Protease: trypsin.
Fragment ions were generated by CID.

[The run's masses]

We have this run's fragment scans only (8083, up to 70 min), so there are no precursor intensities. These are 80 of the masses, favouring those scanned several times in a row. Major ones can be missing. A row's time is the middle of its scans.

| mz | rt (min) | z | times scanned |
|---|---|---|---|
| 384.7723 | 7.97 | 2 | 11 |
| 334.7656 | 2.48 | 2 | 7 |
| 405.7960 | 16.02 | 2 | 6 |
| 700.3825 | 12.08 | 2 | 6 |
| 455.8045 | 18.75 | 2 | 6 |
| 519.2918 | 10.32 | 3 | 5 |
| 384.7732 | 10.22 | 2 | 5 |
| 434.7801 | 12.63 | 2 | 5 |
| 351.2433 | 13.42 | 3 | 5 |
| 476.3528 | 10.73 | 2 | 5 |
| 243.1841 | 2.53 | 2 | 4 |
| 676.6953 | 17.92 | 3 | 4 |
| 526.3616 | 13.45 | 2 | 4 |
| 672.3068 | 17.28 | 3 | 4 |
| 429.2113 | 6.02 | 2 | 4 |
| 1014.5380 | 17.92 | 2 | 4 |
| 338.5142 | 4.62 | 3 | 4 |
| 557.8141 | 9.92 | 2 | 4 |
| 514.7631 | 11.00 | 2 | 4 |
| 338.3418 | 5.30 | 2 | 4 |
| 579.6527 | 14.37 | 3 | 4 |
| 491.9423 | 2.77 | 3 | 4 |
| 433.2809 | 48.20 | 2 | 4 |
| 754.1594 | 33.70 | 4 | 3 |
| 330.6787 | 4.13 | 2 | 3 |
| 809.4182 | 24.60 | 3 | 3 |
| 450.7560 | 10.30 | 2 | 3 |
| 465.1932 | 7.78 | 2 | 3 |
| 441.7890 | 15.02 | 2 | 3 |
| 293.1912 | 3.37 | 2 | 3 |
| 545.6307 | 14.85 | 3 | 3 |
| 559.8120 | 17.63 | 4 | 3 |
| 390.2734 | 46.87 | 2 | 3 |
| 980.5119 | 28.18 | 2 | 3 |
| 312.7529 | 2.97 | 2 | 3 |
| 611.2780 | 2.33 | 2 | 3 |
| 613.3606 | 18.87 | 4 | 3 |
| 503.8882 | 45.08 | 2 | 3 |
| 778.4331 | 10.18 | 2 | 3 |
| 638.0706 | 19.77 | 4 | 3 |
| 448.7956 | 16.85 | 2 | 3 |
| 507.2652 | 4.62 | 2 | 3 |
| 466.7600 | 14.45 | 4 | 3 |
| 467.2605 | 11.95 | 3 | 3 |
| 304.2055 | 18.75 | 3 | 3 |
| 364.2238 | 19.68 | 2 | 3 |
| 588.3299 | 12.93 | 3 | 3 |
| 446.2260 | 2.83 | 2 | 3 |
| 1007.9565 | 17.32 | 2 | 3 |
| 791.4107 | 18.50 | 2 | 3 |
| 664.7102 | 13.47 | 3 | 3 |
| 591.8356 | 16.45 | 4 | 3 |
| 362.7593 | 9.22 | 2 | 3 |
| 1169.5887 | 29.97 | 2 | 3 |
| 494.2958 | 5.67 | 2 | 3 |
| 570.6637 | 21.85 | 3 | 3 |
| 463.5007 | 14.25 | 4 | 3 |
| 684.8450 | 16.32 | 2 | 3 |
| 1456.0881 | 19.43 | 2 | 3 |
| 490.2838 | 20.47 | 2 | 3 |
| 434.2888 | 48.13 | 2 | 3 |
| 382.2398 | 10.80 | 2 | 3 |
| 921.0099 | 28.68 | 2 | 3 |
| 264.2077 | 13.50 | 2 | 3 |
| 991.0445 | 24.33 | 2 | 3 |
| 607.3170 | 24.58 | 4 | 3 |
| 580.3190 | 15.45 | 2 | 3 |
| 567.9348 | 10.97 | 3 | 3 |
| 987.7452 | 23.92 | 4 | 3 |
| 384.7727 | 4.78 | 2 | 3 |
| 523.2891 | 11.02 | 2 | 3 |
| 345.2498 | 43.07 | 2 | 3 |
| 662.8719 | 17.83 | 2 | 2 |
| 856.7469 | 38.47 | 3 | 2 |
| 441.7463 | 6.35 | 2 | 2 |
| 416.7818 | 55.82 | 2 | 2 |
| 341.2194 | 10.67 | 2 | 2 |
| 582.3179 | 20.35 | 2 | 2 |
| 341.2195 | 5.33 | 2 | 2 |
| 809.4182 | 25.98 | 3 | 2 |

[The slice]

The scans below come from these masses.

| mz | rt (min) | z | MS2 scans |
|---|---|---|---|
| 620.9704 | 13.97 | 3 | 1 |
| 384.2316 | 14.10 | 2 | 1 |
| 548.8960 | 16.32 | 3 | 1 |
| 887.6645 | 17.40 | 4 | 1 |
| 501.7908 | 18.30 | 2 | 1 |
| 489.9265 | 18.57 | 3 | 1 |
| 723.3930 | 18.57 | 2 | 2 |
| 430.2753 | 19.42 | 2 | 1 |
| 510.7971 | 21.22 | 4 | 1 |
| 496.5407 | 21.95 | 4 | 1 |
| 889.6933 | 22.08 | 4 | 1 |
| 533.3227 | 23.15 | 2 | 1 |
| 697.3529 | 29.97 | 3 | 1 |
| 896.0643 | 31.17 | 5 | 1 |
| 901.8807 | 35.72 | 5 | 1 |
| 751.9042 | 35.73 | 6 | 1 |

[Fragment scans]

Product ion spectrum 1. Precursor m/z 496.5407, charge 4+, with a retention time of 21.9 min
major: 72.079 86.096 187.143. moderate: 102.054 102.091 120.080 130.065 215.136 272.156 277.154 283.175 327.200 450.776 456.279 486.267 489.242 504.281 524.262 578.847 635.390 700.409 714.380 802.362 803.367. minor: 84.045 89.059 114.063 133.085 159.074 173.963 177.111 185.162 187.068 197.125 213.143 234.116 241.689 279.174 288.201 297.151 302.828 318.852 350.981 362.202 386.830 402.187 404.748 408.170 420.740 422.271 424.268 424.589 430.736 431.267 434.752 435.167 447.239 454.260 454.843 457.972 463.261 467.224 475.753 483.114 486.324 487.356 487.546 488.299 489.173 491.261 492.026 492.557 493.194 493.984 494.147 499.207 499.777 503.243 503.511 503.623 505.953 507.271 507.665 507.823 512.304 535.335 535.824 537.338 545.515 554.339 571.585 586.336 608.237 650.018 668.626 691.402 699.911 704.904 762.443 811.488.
Assigned peaks: {"288.201": "y2 +IR", "535.335": "y10²⁺", "578.847": "y11²⁺ +S", "635.390": "y12²⁺ +I", "699.911": "y13²⁺ +E", "486.267": "b4", "714.380": "b6 +VE", "691.402": "y13-NH3²⁺", "283.175": "int(GPK)", "72.079": "imm V", "84.045": "imm E-H2O", "86.096": "imm L/I", "102.054": "imm E"}
Peptide matches:
- IRSEVEISGIGPKLCLIR (65%)

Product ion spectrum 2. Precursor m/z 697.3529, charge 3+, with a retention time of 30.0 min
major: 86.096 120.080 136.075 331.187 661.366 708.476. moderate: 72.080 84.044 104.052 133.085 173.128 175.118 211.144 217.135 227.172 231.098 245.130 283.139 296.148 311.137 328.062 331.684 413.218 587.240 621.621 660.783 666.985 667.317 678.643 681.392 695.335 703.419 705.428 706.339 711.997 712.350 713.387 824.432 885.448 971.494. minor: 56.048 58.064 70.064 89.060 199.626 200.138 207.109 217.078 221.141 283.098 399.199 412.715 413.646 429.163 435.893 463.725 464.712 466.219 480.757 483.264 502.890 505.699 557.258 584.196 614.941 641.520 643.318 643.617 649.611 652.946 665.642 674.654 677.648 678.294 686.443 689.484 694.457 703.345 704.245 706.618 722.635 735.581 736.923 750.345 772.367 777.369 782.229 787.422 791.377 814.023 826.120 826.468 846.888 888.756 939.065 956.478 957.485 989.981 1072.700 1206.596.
Assigned peaks: {"175.118": "y1 +R", "661.366": "y5", "331.187": "y5²⁺", "824.432": "y6 +Y", "412.715": "y6²⁺", "971.494": "y7 +F", "245.130": "b2 +MI", "643.318": "b6", "772.367": "b7 +E", "885.448": "b8 +L", "956.478": "b9 +A", "217.135": "a2", "399.199": "int(GVNQ)", "70.064": "imm P", "72.080": "imm V", "84.044": "imm E-H2O", "86.096": "imm L/I", "104.052": "imm M", "120.080": "imm F", "136.075": "imm Y", "957.485": "b9 M+1"}
Peptide matches:
- MIGVNQELAYFYPELFR (99%)

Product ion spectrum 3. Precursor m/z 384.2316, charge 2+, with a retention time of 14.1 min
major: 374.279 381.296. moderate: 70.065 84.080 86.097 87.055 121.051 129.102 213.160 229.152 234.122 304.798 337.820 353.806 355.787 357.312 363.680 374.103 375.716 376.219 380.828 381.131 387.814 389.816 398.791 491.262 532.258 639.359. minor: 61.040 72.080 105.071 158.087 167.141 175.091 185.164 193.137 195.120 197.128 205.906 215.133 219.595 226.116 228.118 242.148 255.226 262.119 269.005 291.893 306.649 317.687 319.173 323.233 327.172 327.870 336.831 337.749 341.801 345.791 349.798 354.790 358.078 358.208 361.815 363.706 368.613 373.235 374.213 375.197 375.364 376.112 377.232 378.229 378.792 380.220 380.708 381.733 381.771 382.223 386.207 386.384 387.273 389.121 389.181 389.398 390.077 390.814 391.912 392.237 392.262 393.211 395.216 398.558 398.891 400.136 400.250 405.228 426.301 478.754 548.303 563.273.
Assigned peaks: no assignments
Peptide matches: not identified

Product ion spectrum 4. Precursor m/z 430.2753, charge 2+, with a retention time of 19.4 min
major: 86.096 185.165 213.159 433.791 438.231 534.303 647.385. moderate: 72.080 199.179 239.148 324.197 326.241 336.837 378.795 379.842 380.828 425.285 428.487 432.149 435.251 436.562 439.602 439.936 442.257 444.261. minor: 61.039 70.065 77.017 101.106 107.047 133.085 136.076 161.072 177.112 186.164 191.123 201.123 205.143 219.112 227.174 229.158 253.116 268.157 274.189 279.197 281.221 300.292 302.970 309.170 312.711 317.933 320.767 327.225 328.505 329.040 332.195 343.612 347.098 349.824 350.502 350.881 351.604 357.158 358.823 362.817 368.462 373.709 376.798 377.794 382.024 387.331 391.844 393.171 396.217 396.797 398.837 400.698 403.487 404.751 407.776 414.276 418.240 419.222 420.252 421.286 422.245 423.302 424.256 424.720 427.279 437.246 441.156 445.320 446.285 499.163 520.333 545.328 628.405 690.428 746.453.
Assigned peaks: {"274.189": "y2 +VR", "437.246": "y3 +Y", "534.303": "y4 +P", "647.385": "y5 +L", "324.197": "y5²⁺", "746.453": "y6 +V", "213.159": "b2 +LV", "326.241": "b3 +L", "185.165": "a2", "70.065": "imm P", "72.080": "imm V", "86.096": "imm L/I", "136.076": "imm Y"}
Peptide matches:
- LVLPYVR (95%)

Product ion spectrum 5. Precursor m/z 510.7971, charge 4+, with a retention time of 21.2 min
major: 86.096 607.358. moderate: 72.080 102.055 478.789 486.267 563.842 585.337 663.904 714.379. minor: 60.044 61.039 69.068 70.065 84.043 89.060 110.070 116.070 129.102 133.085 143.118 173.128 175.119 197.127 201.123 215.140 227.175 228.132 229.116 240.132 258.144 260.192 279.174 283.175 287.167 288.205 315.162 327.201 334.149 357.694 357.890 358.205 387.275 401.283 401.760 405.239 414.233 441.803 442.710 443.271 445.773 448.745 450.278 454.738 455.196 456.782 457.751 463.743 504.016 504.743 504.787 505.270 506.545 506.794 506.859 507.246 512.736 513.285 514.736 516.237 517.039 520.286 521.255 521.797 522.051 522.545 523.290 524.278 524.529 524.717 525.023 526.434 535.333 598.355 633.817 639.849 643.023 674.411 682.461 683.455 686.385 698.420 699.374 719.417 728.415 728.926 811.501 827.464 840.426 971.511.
Assigned peaks: {"175.119": "y1 +R", "288.205": "y2 +I", "401.283": "y3 +L", "674.411": "y5 +LC[Carbamidomethyl]", "401.760": "y6²⁺ +K", "450.278": "y7²⁺ +P", "478.789": "y8²⁺ +G", "535.333": "y9²⁺ +I", "563.842": "y10²⁺ +G", "607.358": "y11²⁺ +S", "405.239": "y11³⁺", "663.904": "y12²⁺ +I", "728.415": "y13²⁺ +E", "643.023": "y17³⁺", "486.267": "b4", "585.337": "b5 +V", "714.379": "b6 +E", "357.694": "b6²⁺", "827.464": "b7 +I", "414.233": "b7²⁺", "457.751": "b8²⁺ +S", "971.511": "b9 +G", "598.355": "y11-H2O²⁺", "719.417": "y13-H2O²⁺", "448.745": "b8-H2O²⁺", "686.385": "a6", "506.545": "prec-NH3⁴⁺", "173.128": "int(IS-CO)", "201.123": "int(IS)", "227.175": "int(LI)", "258.144": "int(ISG)", "283.175": "int(GPK)", "60.044": "imm S", "70.065": "imm P", "72.080": "imm V", "84.043": "imm E-H2O", "86.096": "imm L/I", "102.055": "imm E", "506.794": "prec-NH3⁴⁺ M+1"}
Peptide matches:
- IRSEVEISGIGPKLC[Carbamidomethyl]LIR (99%)

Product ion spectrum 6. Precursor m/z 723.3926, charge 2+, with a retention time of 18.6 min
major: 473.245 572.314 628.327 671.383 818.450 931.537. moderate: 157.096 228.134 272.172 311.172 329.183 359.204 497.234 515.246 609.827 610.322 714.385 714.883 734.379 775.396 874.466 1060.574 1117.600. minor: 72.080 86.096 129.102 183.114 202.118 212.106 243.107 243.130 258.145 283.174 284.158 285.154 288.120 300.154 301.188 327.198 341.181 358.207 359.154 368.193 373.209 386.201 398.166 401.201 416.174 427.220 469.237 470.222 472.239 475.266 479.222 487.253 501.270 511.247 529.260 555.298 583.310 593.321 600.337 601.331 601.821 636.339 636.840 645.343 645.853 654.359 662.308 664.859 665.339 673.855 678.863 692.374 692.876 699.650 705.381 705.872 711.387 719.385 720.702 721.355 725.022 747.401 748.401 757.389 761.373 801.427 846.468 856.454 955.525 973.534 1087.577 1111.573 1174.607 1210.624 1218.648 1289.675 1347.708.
Assigned peaks: {"272.172": "y2 +PR", "359.204": "y3 +S", "473.245": "y4 +N", "572.314": "y5 +V", "671.383": "y6 +V", "818.450": "y7 +F", "931.537": "y8 +I", "1060.574": "y9 +E", "1117.600": "y10 +G", "1218.648": "y11 +T", "609.827": "y11²⁺", "1289.675": "y12 +A", "645.343": "y12²⁺", "673.855": "y13²⁺ +G", "157.096": "b2 +VG", "228.134": "b3 +A", "329.183": "b4 +T", "386.201": "b5 +G", "515.246": "b6 +E", "628.327": "b7 +I", "775.396": "b8 +F", "874.466": "b9 +V", "973.534": "b10 +V", "1087.577": "b11 +N", "1174.607": "b12 +S", "654.359": "y6-NH3", "801.427": "y7-NH3", "636.339": "y12-H2O²⁺", "665.339": "y13-NH3²⁺", "311.172": "b4-H2O", "368.193": "b5-H2O", "497.234": "b6-H2O", "610.322": "b7-H2O", "757.389": "b8-H2O", "856.454": "b9-H2O", "955.525": "b10-H2O", "129.102": "a2", "301.188": "a4", "358.207": "a5", "487.253": "a6", "600.337": "a7", "747.401": "a8", "846.468": "a9", "714.385": "prec-H2O²⁺", "714.883": "prec-NH3²⁺", "288.120": "int(TGE)", "300.154": "int(GEI)", "359.154": "int(ATGE)", "401.201": "int(TGEI)", "72.080": "imm V", "86.096": "imm L/I", "636.840": "y12-H2O²⁺ M+1"}
Peptide matches:
- VGATGEIFVVNSPR (99%)

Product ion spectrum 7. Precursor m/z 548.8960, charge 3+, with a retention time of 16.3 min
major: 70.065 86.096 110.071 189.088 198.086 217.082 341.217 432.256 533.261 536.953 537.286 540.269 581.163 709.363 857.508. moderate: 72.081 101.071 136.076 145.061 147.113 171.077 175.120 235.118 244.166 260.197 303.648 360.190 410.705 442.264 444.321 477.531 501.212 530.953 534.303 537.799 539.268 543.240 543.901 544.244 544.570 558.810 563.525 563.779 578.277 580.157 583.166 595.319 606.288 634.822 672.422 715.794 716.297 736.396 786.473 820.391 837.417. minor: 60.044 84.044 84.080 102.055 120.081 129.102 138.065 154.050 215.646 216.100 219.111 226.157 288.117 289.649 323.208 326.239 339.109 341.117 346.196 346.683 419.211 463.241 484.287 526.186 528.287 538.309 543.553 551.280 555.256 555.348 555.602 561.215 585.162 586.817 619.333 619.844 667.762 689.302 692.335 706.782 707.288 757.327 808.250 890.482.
Assigned peaks: {"175.120": "y1 +R", "432.256": "y4 +GSL", "595.319": "y5 +Y", "709.363": "y6 +N", "837.417": "y7 +Q", "419.211": "y7²⁺", "533.261": "y9²⁺ +PM", "145.061": "b2 +GS", "216.100": "b3 +A", "580.157": "b6 +PD[Cation:Fe]V", "808.250": "b8 +PM", "289.649": "y5-NH3²⁺", "692.335": "y6-NH3", "820.391": "y7-NH3", "410.705": "y7-NH3²⁺", "706.782": "y12-NH3²⁺", "198.086": "b3-H2O", "60.044": "imm S", "70.065": "imm P", "72.081": "imm V", "84.044": "imm Q-NH3", "86.096": "imm L/I", "101.071": "imm Q", "136.076": "imm Y", "707.288": "y12-NH3²⁺ M+1"}
Peptide matches:
- GSAPDVPMQNYGSLR plus an iron(III) ion in place of three protons (+52.911 Da), site not determined (90%)

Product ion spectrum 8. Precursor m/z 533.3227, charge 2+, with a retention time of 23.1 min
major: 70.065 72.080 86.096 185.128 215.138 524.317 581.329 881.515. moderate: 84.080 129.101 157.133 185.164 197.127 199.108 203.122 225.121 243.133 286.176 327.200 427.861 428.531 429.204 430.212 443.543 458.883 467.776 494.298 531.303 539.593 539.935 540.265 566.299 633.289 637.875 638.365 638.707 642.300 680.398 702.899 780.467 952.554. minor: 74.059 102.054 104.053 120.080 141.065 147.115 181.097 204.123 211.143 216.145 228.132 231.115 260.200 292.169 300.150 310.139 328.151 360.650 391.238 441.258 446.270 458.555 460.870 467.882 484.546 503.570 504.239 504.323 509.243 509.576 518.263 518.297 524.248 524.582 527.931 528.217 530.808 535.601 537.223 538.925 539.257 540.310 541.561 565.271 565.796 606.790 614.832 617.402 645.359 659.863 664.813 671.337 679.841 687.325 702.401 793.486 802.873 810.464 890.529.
Assigned peaks: {"147.115": "y1 +K", "391.238": "y3 +LM", "504.323": "y4 +I", "617.402": "y5 +L", "780.467": "y6 +Y", "881.515": "y7 +T", "441.258": "y7²⁺", "952.554": "y8 +A", "185.128": "b2 +LA", "286.176": "b3 +T", "129.101": "y1-H2O", "467.776": "y8-H2O²⁺", "157.133": "a2", "524.317": "prec-H2O²⁺", "74.059": "imm T", "84.080": "imm K-NH3", "86.096": "imm L/I", "104.053": "imm M"}
Peptide matches:
- LATYLILMK (99%)

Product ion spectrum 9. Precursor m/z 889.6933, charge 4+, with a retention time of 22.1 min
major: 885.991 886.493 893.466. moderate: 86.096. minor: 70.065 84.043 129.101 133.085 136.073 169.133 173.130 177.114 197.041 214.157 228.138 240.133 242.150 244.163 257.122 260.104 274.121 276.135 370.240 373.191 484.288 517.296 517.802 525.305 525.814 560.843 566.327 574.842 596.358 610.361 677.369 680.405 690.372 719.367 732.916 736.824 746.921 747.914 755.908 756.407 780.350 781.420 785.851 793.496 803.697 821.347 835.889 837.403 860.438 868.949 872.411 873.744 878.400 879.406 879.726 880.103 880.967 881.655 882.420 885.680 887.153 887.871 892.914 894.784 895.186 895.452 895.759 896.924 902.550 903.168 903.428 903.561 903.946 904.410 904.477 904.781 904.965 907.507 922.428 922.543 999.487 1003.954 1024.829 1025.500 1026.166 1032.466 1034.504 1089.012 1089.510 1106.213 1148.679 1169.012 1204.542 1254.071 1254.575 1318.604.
Assigned peaks: {"244.163": "y2 +PK", "878.400": "y8", "785.851": "y13²⁺", "922.428": "y16²⁺ +SSV", "1003.954": "y17²⁺ +Y", "1032.466": "y18²⁺ +G", "1089.012": "y19²⁺ +L", "1169.012": "y20²⁺ +C[Carbamidomethyl]", "1204.542": "y21²⁺ +A", "1254.071": "y22²⁺ +V", "1024.829": "y27³⁺", "242.150": "b2 +IQ", "370.240": "b3 +K", "484.288": "b4 +N", "680.405": "b6 +PV", "793.496": "b7 +L", "525.305": "b9²⁺ +QQ", "1148.679": "b10 +V", "574.842": "b10²⁺", "610.361": "b11²⁺ +A", "690.372": "b12²⁺ +C[Carbamidomethyl]", "746.921": "b13²⁺ +L", "893.466": "b23³⁺", "129.101": "y1-H2O", "177.114": "b3-NH3²⁺", "566.327": "b10-NH3²⁺", "214.157": "a2", "70.065": "imm P", "84.043": "imm Q-NH3", "86.096": "imm L/I", "136.073": "imm Y", "1089.510": "y19²⁺ M+1", "1254.575": "y22²⁺ M+1"}
Peptide matches:
- IQKNPVLQQVAC[Carbamidomethyl]LGYSSVVNRYC[Carbamidomethyl]SQTSAC[Carbamidomethyl]PK (99%)

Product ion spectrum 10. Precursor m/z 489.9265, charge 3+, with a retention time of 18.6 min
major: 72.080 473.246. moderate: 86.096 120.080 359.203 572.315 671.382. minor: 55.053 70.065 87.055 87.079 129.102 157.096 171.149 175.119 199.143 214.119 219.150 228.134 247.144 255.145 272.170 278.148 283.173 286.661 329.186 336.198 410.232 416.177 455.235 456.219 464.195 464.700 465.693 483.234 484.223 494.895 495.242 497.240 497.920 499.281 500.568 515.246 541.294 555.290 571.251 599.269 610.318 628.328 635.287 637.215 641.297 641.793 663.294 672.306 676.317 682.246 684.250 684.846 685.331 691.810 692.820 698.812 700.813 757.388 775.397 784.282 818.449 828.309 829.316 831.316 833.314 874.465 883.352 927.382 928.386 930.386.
Against scan 6, this peptide measures about 21.99 Da heavier. The peaks in common include that scan's b2, b3, y2, y3, y4, y5, y6 and y7. Shifted by that mass, divided by the ion's charge: scan 6's y13²⁺ to 684.846.
Assigned peaks: {"175.119": "y1 +R", "272.170": "y2 +P", "359.203": "y3 +S", "473.246": "y4 +N", "572.315": "y5 +V", "286.661": "y5²⁺", "671.382": "y6 +V", "336.198": "y6²⁺", "818.449": "y7 +F", "684.846": "y13²⁺", "157.096": "b2 +VG", "228.134": "b3 +A", "255.145": "y2-NH3", "455.235": "y4-H2O", "456.219": "y4-NH3", "555.290": "y5-NH3", "278.148": "y5-NH3²⁺", "129.102": "a2", "171.149": "int(VV-CO)", "199.143": "int(VV)", "214.119": "int(VN)", "219.150": "int(FV-CO)", "247.144": "int(FV)", "70.065": "imm P", "72.080": "imm V", "86.096": "imm L/I", "87.055": "imm N", "120.080": "imm F"}
Peptide matches:
- VGATGEIFVVNSPR and a sodium ion in place of a proton (+21.982 Da), position not fixed by the fragments (90%)

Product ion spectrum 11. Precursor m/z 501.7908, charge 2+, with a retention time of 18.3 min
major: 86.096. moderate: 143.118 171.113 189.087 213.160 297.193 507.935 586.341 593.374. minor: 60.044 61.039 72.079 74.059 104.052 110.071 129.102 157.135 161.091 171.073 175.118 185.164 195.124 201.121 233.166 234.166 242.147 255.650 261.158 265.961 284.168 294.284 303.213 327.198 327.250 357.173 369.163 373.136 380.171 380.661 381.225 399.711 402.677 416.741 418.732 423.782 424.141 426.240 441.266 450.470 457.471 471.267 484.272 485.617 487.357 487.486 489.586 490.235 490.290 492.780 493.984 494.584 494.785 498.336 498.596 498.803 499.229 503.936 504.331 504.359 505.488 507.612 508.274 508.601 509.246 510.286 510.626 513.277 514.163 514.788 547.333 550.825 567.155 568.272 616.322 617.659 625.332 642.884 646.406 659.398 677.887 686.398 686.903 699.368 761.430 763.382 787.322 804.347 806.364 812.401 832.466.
Assigned peaks: {"175.118": "y1 +R", "303.213": "y2 +K", "547.333": "y4 +IM", "646.406": "y5 +V", "761.430": "y6 +D", "381.225": "y6²⁺", "832.466": "y7 +A", "416.741": "y7²⁺", "171.113": "b2 +GL", "242.147": "b3 +A", "357.173": "b4 +D", "143.118": "a2", "492.780": "prec-H2O²⁺", "72.079": "imm V", "86.096": "imm L/I", "104.052": "imm M"}
Peptide matches:
- GLADVIMKR (60%)

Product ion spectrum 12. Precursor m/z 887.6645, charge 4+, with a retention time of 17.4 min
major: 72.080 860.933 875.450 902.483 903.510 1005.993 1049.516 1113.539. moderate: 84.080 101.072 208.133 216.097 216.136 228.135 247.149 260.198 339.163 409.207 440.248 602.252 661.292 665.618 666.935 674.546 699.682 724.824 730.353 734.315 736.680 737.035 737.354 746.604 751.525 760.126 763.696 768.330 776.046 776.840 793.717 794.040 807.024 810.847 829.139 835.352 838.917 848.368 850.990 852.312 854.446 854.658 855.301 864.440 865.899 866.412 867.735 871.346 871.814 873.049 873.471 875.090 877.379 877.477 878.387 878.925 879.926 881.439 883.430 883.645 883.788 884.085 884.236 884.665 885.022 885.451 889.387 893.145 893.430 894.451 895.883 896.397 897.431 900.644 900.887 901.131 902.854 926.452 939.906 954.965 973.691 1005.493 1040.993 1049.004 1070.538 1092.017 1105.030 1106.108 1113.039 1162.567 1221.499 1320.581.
Assigned peaks: {"860.933": "y14²⁺", "926.452": "y15²⁺ +M", "954.965": "y16²⁺ +G", "1005.493": "y17²⁺ +T", "1049.004": "y18²⁺ +S", "699.682": "y18³⁺", "1113.039": "y19²⁺ +Q", "1162.567": "y20²⁺ +V", "866.412": "y23³⁺ +DSA", "216.136": "b2 +SK", "1221.499": "b11", "1320.581": "b12 +V", "724.824": "b13²⁺ +Q", "768.330": "b14²⁺ +S", "602.252": "b11-H2O²⁺", "939.906": "b18-NH3²⁺", "72.080": "imm V", "84.080": "imm K-NH3", "101.072": "imm Q", "1005.993": "y17²⁺ M+1", "1113.539": "y19²⁺ M+1"}
Peptide matches:
- SKDLTDC[Carbamidomethyl]QDSAVQSTGMAYIRPC[Carbamidomethyl]PTC[Carbamidomethyl]PMKVK as its M+3 isotope (85%)

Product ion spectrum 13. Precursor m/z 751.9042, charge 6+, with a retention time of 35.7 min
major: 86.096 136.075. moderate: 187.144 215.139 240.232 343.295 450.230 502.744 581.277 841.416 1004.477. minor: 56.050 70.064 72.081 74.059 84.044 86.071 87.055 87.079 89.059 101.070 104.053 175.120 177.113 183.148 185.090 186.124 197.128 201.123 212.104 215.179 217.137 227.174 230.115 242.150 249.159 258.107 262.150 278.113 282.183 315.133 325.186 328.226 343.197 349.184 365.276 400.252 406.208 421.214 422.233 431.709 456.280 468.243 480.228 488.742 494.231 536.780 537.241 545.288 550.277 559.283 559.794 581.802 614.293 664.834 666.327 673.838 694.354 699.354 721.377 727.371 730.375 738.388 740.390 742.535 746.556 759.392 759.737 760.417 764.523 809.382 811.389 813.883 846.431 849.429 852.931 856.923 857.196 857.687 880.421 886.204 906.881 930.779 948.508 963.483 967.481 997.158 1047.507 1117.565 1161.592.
Assigned peaks: {"175.120": "y1 +R", "262.150": "y2 +S", "349.184": "y3 +S", "450.230": "y4 +T", "581.277": "y5 +M", "694.354": "y6 +L", "809.382": "y7 +D", "880.421": "y8 +A", "1161.592": "y11 +PIA", "614.293": "b5", "727.371": "b6 +L", "841.416": "b7 +N", "421.214": "b7²⁺", "1004.477": "b8 +Y", "502.744": "b8²⁺", "1117.565": "b9 +I", "559.283": "b9²⁺", "673.838": "b11²⁺ +QT", "730.375": "b12²⁺ +L", "431.709": "y8-H2O²⁺", "1047.507": "y10-NH3", "494.231": "b8-NH3²⁺", "550.277": "b9-H2O²⁺", "664.834": "b11-H2O²⁺", "721.377": "b12-H2O²⁺", "187.144": "int(TL-CO)", "197.128": "int(TL-H2O)", "201.123": "int(TV)", "212.104": "int(QT-H2O)", "215.139": "int(TL)", "227.174": "int(LL)", "230.115": "int(QT)", "242.150": "int(IQ)", "258.107": "int(AAD)", "278.113": "int(NY)", "282.183": "int(PIA)", "325.186": "int(IQT-H2O)", "343.197": "int(IQT)", "456.280": "int(IQTL)", "468.243": "int(PIAAD)", "70.064": "imm P", "72.081": "imm V", "74.059": "imm T", "84.044": "imm E-H2O", "86.096": "imm L/I", "87.055": "imm N", "101.070": "imm Q", "104.053": "imm M", "136.075": "imm Y"}
Peptide matches:
- IRNDDLNYIQTLLTVSLTLHLLQADEHTLPIAADLMTSSR as its M+1 isotope (85%)

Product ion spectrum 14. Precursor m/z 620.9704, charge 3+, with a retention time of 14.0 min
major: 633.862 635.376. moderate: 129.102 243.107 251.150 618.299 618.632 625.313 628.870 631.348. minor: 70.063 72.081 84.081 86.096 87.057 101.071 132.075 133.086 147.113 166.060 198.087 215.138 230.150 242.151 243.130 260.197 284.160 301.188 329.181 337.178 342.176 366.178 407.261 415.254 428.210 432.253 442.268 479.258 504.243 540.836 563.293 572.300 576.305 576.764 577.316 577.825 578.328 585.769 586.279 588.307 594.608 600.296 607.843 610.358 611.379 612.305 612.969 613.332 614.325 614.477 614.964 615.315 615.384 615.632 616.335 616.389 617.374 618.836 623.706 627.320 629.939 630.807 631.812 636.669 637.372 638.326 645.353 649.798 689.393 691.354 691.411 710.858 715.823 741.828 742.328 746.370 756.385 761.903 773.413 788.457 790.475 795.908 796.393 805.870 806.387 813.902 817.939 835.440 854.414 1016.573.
Assigned peaks: {"432.253": "y4", "563.293": "y5 +M", "691.354": "y6 +Q", "854.414": "y7 +Y", "504.243": "b9²⁺", "585.769": "b10²⁺ +Y", "649.798": "b11²⁺ +Q", "337.178": "y6-H2O²⁺", "618.299": "b6-H2O", "576.764": "b10-H2O²⁺", "230.150": "a2", "614.964": "prec-H2O³⁺", "70.063": "imm P", "84.081": "imm K-NH3", "86.096": "imm L/I", "101.071": "imm Q"}
Peptide matches:
- EKGHSPEEIYQMGLSR (90%)

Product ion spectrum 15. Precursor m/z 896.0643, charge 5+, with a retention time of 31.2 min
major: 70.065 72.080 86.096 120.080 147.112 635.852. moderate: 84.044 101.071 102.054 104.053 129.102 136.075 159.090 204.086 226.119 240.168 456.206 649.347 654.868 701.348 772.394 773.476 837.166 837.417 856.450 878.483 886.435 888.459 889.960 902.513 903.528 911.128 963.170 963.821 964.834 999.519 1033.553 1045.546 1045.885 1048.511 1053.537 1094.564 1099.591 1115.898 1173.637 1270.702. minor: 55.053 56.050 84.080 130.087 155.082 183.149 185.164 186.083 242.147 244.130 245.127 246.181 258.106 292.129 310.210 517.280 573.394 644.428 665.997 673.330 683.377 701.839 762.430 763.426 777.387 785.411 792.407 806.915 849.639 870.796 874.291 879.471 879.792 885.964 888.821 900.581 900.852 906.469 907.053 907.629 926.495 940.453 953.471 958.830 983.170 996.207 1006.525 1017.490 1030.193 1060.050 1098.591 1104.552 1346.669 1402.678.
Assigned peaks: {"147.112": "y1 +K", "246.181": "y2 +V", "573.394": "y5 +TLI", "644.428": "y6 +A", "773.476": "y7 +E", "902.513": "y8 +E", "1033.553": "y9 +M", "517.280": "y9²⁺", "665.997": "b16³⁺", "1104.552": "b18²⁺ +VL", "963.821": "b25³⁺", "129.102": "y1-H2O", "130.087": "y1-NH3", "785.411": "y14-H2O²⁺", "456.206": "int(PTQE)", "70.065": "imm P", "72.080": "imm V", "84.044": "imm E-H2O", "84.080": "imm K-NH3", "86.096": "imm L/I", "101.071": "imm Q", "102.054": "imm E", "104.053": "imm M", "159.090": "imm W"}
Peptide matches:
- HKMERQELTNWEIAQTVLVALHSSSPTQEVMEEATLIVK (90%)

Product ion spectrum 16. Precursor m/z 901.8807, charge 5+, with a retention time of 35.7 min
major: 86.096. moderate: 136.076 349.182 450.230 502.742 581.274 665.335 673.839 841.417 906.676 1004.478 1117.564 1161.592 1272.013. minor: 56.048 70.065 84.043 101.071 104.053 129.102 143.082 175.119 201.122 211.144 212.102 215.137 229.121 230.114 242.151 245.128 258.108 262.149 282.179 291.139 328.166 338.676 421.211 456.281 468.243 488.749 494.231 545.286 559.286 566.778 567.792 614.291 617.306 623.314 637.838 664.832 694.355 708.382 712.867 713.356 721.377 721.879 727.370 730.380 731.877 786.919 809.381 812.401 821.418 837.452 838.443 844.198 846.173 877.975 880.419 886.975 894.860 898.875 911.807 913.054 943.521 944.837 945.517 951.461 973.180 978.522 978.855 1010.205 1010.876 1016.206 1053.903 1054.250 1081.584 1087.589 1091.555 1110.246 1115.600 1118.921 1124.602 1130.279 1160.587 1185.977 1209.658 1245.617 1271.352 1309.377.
Assigned peaks: {"175.119": "y1 +R", "262.149": "y2 +S", "349.182": "y3 +S", "450.230": "y4 +T", "581.274": "y5 +M", "291.139": "y5²⁺", "694.355": "y6 +L", "809.381": "y7 +D", "880.419": "y8 +A", "951.461": "y9 +A", "1161.592": "y11 +PI", "637.838": "y12²⁺ +L", "821.418": "y15²⁺ +EHT", "1091.555": "y20²⁺", "911.807": "y25³⁺", "944.837": "y26³⁺ +V", "978.522": "y27³⁺ +T", "1016.206": "y28³⁺ +L", "1053.903": "y29³⁺ +L", "1087.589": "y30³⁺ +T", "1130.279": "y31³⁺ +Q", "614.291": "b5", "727.370": "b6 +L", "841.417": "b7 +N", "421.211": "b7²⁺", "1004.478": "b8 +Y", "502.742": "b8²⁺", "1117.564": "b9 +I", "559.286": "b9²⁺", "1245.617": "b10 +Q", "623.314": "b10²⁺", "673.839": "b11²⁺ +T", "730.380": "b12²⁺ +L", "786.919": "b13²⁺ +L", "837.452": "b14²⁺ +T", "886.975": "b15²⁺ +V", "1115.600": "b29³⁺", "1271.352": "b34³⁺", "245.128": "y2-NH3", "338.676": "y6-H2O²⁺", "812.401": "y15-H2O²⁺", "494.231": "b8-NH3²⁺", "664.832": "b11-H2O²⁺", "665.335": "b11-NH3²⁺", "721.377": "b12-H2O²⁺", "721.879": "b12-NH3²⁺", "877.975": "b15-H2O²⁺", "143.082": "int(AA)", "201.122": "int(TV)", "211.144": "int(LP)", "212.102": "int(QT-H2O)", "215.137": "int(TL)", "230.114": "int(QT)", "242.151": "int(IQ)", "258.108": "int(AAD)", "282.179": "int(PIA)", "456.281": "int(IQTL)", "468.243": "int(PIAAD)", "70.065": "imm P", "84.043": "imm E-H2O", "86.096": "imm L/I", "101.071": "imm Q", "104.053": "imm M", "136.076": "imm Y", "978.855": "y27³⁺ M+1"}
Peptide matches:
- IRNDDLNYIQTLLTVSLTLHLLQADEHTLPIAADLMTSSR (99%)

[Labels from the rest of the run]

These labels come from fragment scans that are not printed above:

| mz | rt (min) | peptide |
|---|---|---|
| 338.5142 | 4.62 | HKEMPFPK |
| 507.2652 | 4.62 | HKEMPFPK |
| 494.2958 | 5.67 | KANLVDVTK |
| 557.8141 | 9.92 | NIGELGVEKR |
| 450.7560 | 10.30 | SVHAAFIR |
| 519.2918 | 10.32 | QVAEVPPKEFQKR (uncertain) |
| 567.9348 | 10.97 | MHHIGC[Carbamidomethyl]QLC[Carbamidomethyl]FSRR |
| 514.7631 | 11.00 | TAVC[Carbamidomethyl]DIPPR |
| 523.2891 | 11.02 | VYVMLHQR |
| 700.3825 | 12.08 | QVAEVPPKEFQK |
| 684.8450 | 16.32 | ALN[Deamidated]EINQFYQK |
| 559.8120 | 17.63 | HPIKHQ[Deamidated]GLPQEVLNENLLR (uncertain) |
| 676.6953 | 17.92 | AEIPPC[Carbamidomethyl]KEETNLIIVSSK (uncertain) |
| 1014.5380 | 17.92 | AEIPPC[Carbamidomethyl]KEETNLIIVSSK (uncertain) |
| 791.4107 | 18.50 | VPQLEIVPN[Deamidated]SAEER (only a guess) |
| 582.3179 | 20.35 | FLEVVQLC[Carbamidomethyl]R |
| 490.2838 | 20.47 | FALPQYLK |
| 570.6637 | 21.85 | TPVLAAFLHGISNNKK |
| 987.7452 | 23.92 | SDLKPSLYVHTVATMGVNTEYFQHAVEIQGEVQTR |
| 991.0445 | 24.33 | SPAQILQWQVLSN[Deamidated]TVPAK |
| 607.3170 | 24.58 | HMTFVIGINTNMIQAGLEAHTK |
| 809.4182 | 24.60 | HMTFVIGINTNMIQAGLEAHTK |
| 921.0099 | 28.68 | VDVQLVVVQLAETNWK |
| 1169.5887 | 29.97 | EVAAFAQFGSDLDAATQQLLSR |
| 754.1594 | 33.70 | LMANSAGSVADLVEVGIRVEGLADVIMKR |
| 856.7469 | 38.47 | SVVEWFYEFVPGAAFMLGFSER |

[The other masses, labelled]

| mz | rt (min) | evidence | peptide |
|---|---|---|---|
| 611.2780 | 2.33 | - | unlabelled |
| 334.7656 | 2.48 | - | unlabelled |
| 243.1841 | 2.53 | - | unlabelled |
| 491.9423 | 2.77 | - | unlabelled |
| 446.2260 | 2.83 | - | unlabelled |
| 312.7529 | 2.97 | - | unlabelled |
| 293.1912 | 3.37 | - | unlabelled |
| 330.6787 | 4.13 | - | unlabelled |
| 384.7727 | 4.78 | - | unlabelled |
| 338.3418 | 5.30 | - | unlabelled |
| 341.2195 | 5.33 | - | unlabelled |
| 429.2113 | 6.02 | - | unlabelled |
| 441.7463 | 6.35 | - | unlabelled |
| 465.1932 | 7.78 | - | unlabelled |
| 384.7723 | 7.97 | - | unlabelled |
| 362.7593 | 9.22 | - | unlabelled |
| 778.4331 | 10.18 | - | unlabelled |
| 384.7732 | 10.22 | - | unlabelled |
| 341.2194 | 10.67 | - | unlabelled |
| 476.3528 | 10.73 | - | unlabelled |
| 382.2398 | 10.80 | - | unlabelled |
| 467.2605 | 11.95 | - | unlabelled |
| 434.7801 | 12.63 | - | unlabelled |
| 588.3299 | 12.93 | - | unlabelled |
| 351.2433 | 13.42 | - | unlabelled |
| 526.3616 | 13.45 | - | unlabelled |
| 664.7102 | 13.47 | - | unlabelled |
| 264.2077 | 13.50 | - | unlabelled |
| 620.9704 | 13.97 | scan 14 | EKGHSPEEIYQMGLSR |
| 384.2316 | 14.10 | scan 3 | unlabelled |
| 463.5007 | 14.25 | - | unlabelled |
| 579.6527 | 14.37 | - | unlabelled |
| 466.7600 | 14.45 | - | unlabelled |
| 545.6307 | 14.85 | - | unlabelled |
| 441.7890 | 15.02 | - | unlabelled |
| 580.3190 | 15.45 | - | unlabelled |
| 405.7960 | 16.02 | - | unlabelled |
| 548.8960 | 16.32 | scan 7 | GSAPDVPMQNYGSLR and an iron(III) ion in place of three protons (+52.911 Da), position not fixed by the fragments |
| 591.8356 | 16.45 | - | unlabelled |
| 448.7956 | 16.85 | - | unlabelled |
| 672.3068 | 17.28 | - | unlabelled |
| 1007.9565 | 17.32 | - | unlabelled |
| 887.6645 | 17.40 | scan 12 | SKDLTDC[Carbamidomethyl]QDSAVQSTGMAYIRPC[Carbamidomethyl]PTC[Carbamidomethyl]PMKVK as its M+3 isotope |
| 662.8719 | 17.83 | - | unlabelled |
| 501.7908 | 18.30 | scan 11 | GLADVIMKR (uncertain) |
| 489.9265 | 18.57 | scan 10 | VGATGEIFVVNSPR with a sodium ion in place of a proton (+21.982 Da) (unlocalised) |
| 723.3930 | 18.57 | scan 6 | VGATGEIFVVNSPR |
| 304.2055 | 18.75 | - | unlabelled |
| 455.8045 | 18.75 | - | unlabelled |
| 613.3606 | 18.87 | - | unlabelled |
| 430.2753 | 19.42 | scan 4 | LVLPYVR |
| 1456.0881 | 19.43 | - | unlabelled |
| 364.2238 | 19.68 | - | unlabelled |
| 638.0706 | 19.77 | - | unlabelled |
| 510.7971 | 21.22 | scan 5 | IRSEVEISGIGPKLC[Carbamidomethyl]LIR |
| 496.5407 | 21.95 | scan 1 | IRSEVEISGIGPKLCLIR (uncertain) |
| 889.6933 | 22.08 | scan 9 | IQKNPVLQQVAC[Carbamidomethyl]LGYSSVVNRYC[Carbamidomethyl]SQTSAC[Carbamidomethyl]PK |
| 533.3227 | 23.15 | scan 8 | LATYLILMK |
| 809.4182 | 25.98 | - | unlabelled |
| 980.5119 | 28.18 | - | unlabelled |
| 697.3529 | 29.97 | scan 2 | MIGVNQELAYFYPELFR |
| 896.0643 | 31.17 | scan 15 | HKMERQELTNWEIAQTVLVALHSSSPTQEVMEEATLIVK |
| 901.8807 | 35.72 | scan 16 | IRNDDLNYIQTLLTVSLTLHLLQADEHTLPIAADLMTSSR |
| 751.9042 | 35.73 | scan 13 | IRNDDLNYIQTLLTVSLTLHLLQADEHTLPIAADLMTSSR as its M+1 isotope |
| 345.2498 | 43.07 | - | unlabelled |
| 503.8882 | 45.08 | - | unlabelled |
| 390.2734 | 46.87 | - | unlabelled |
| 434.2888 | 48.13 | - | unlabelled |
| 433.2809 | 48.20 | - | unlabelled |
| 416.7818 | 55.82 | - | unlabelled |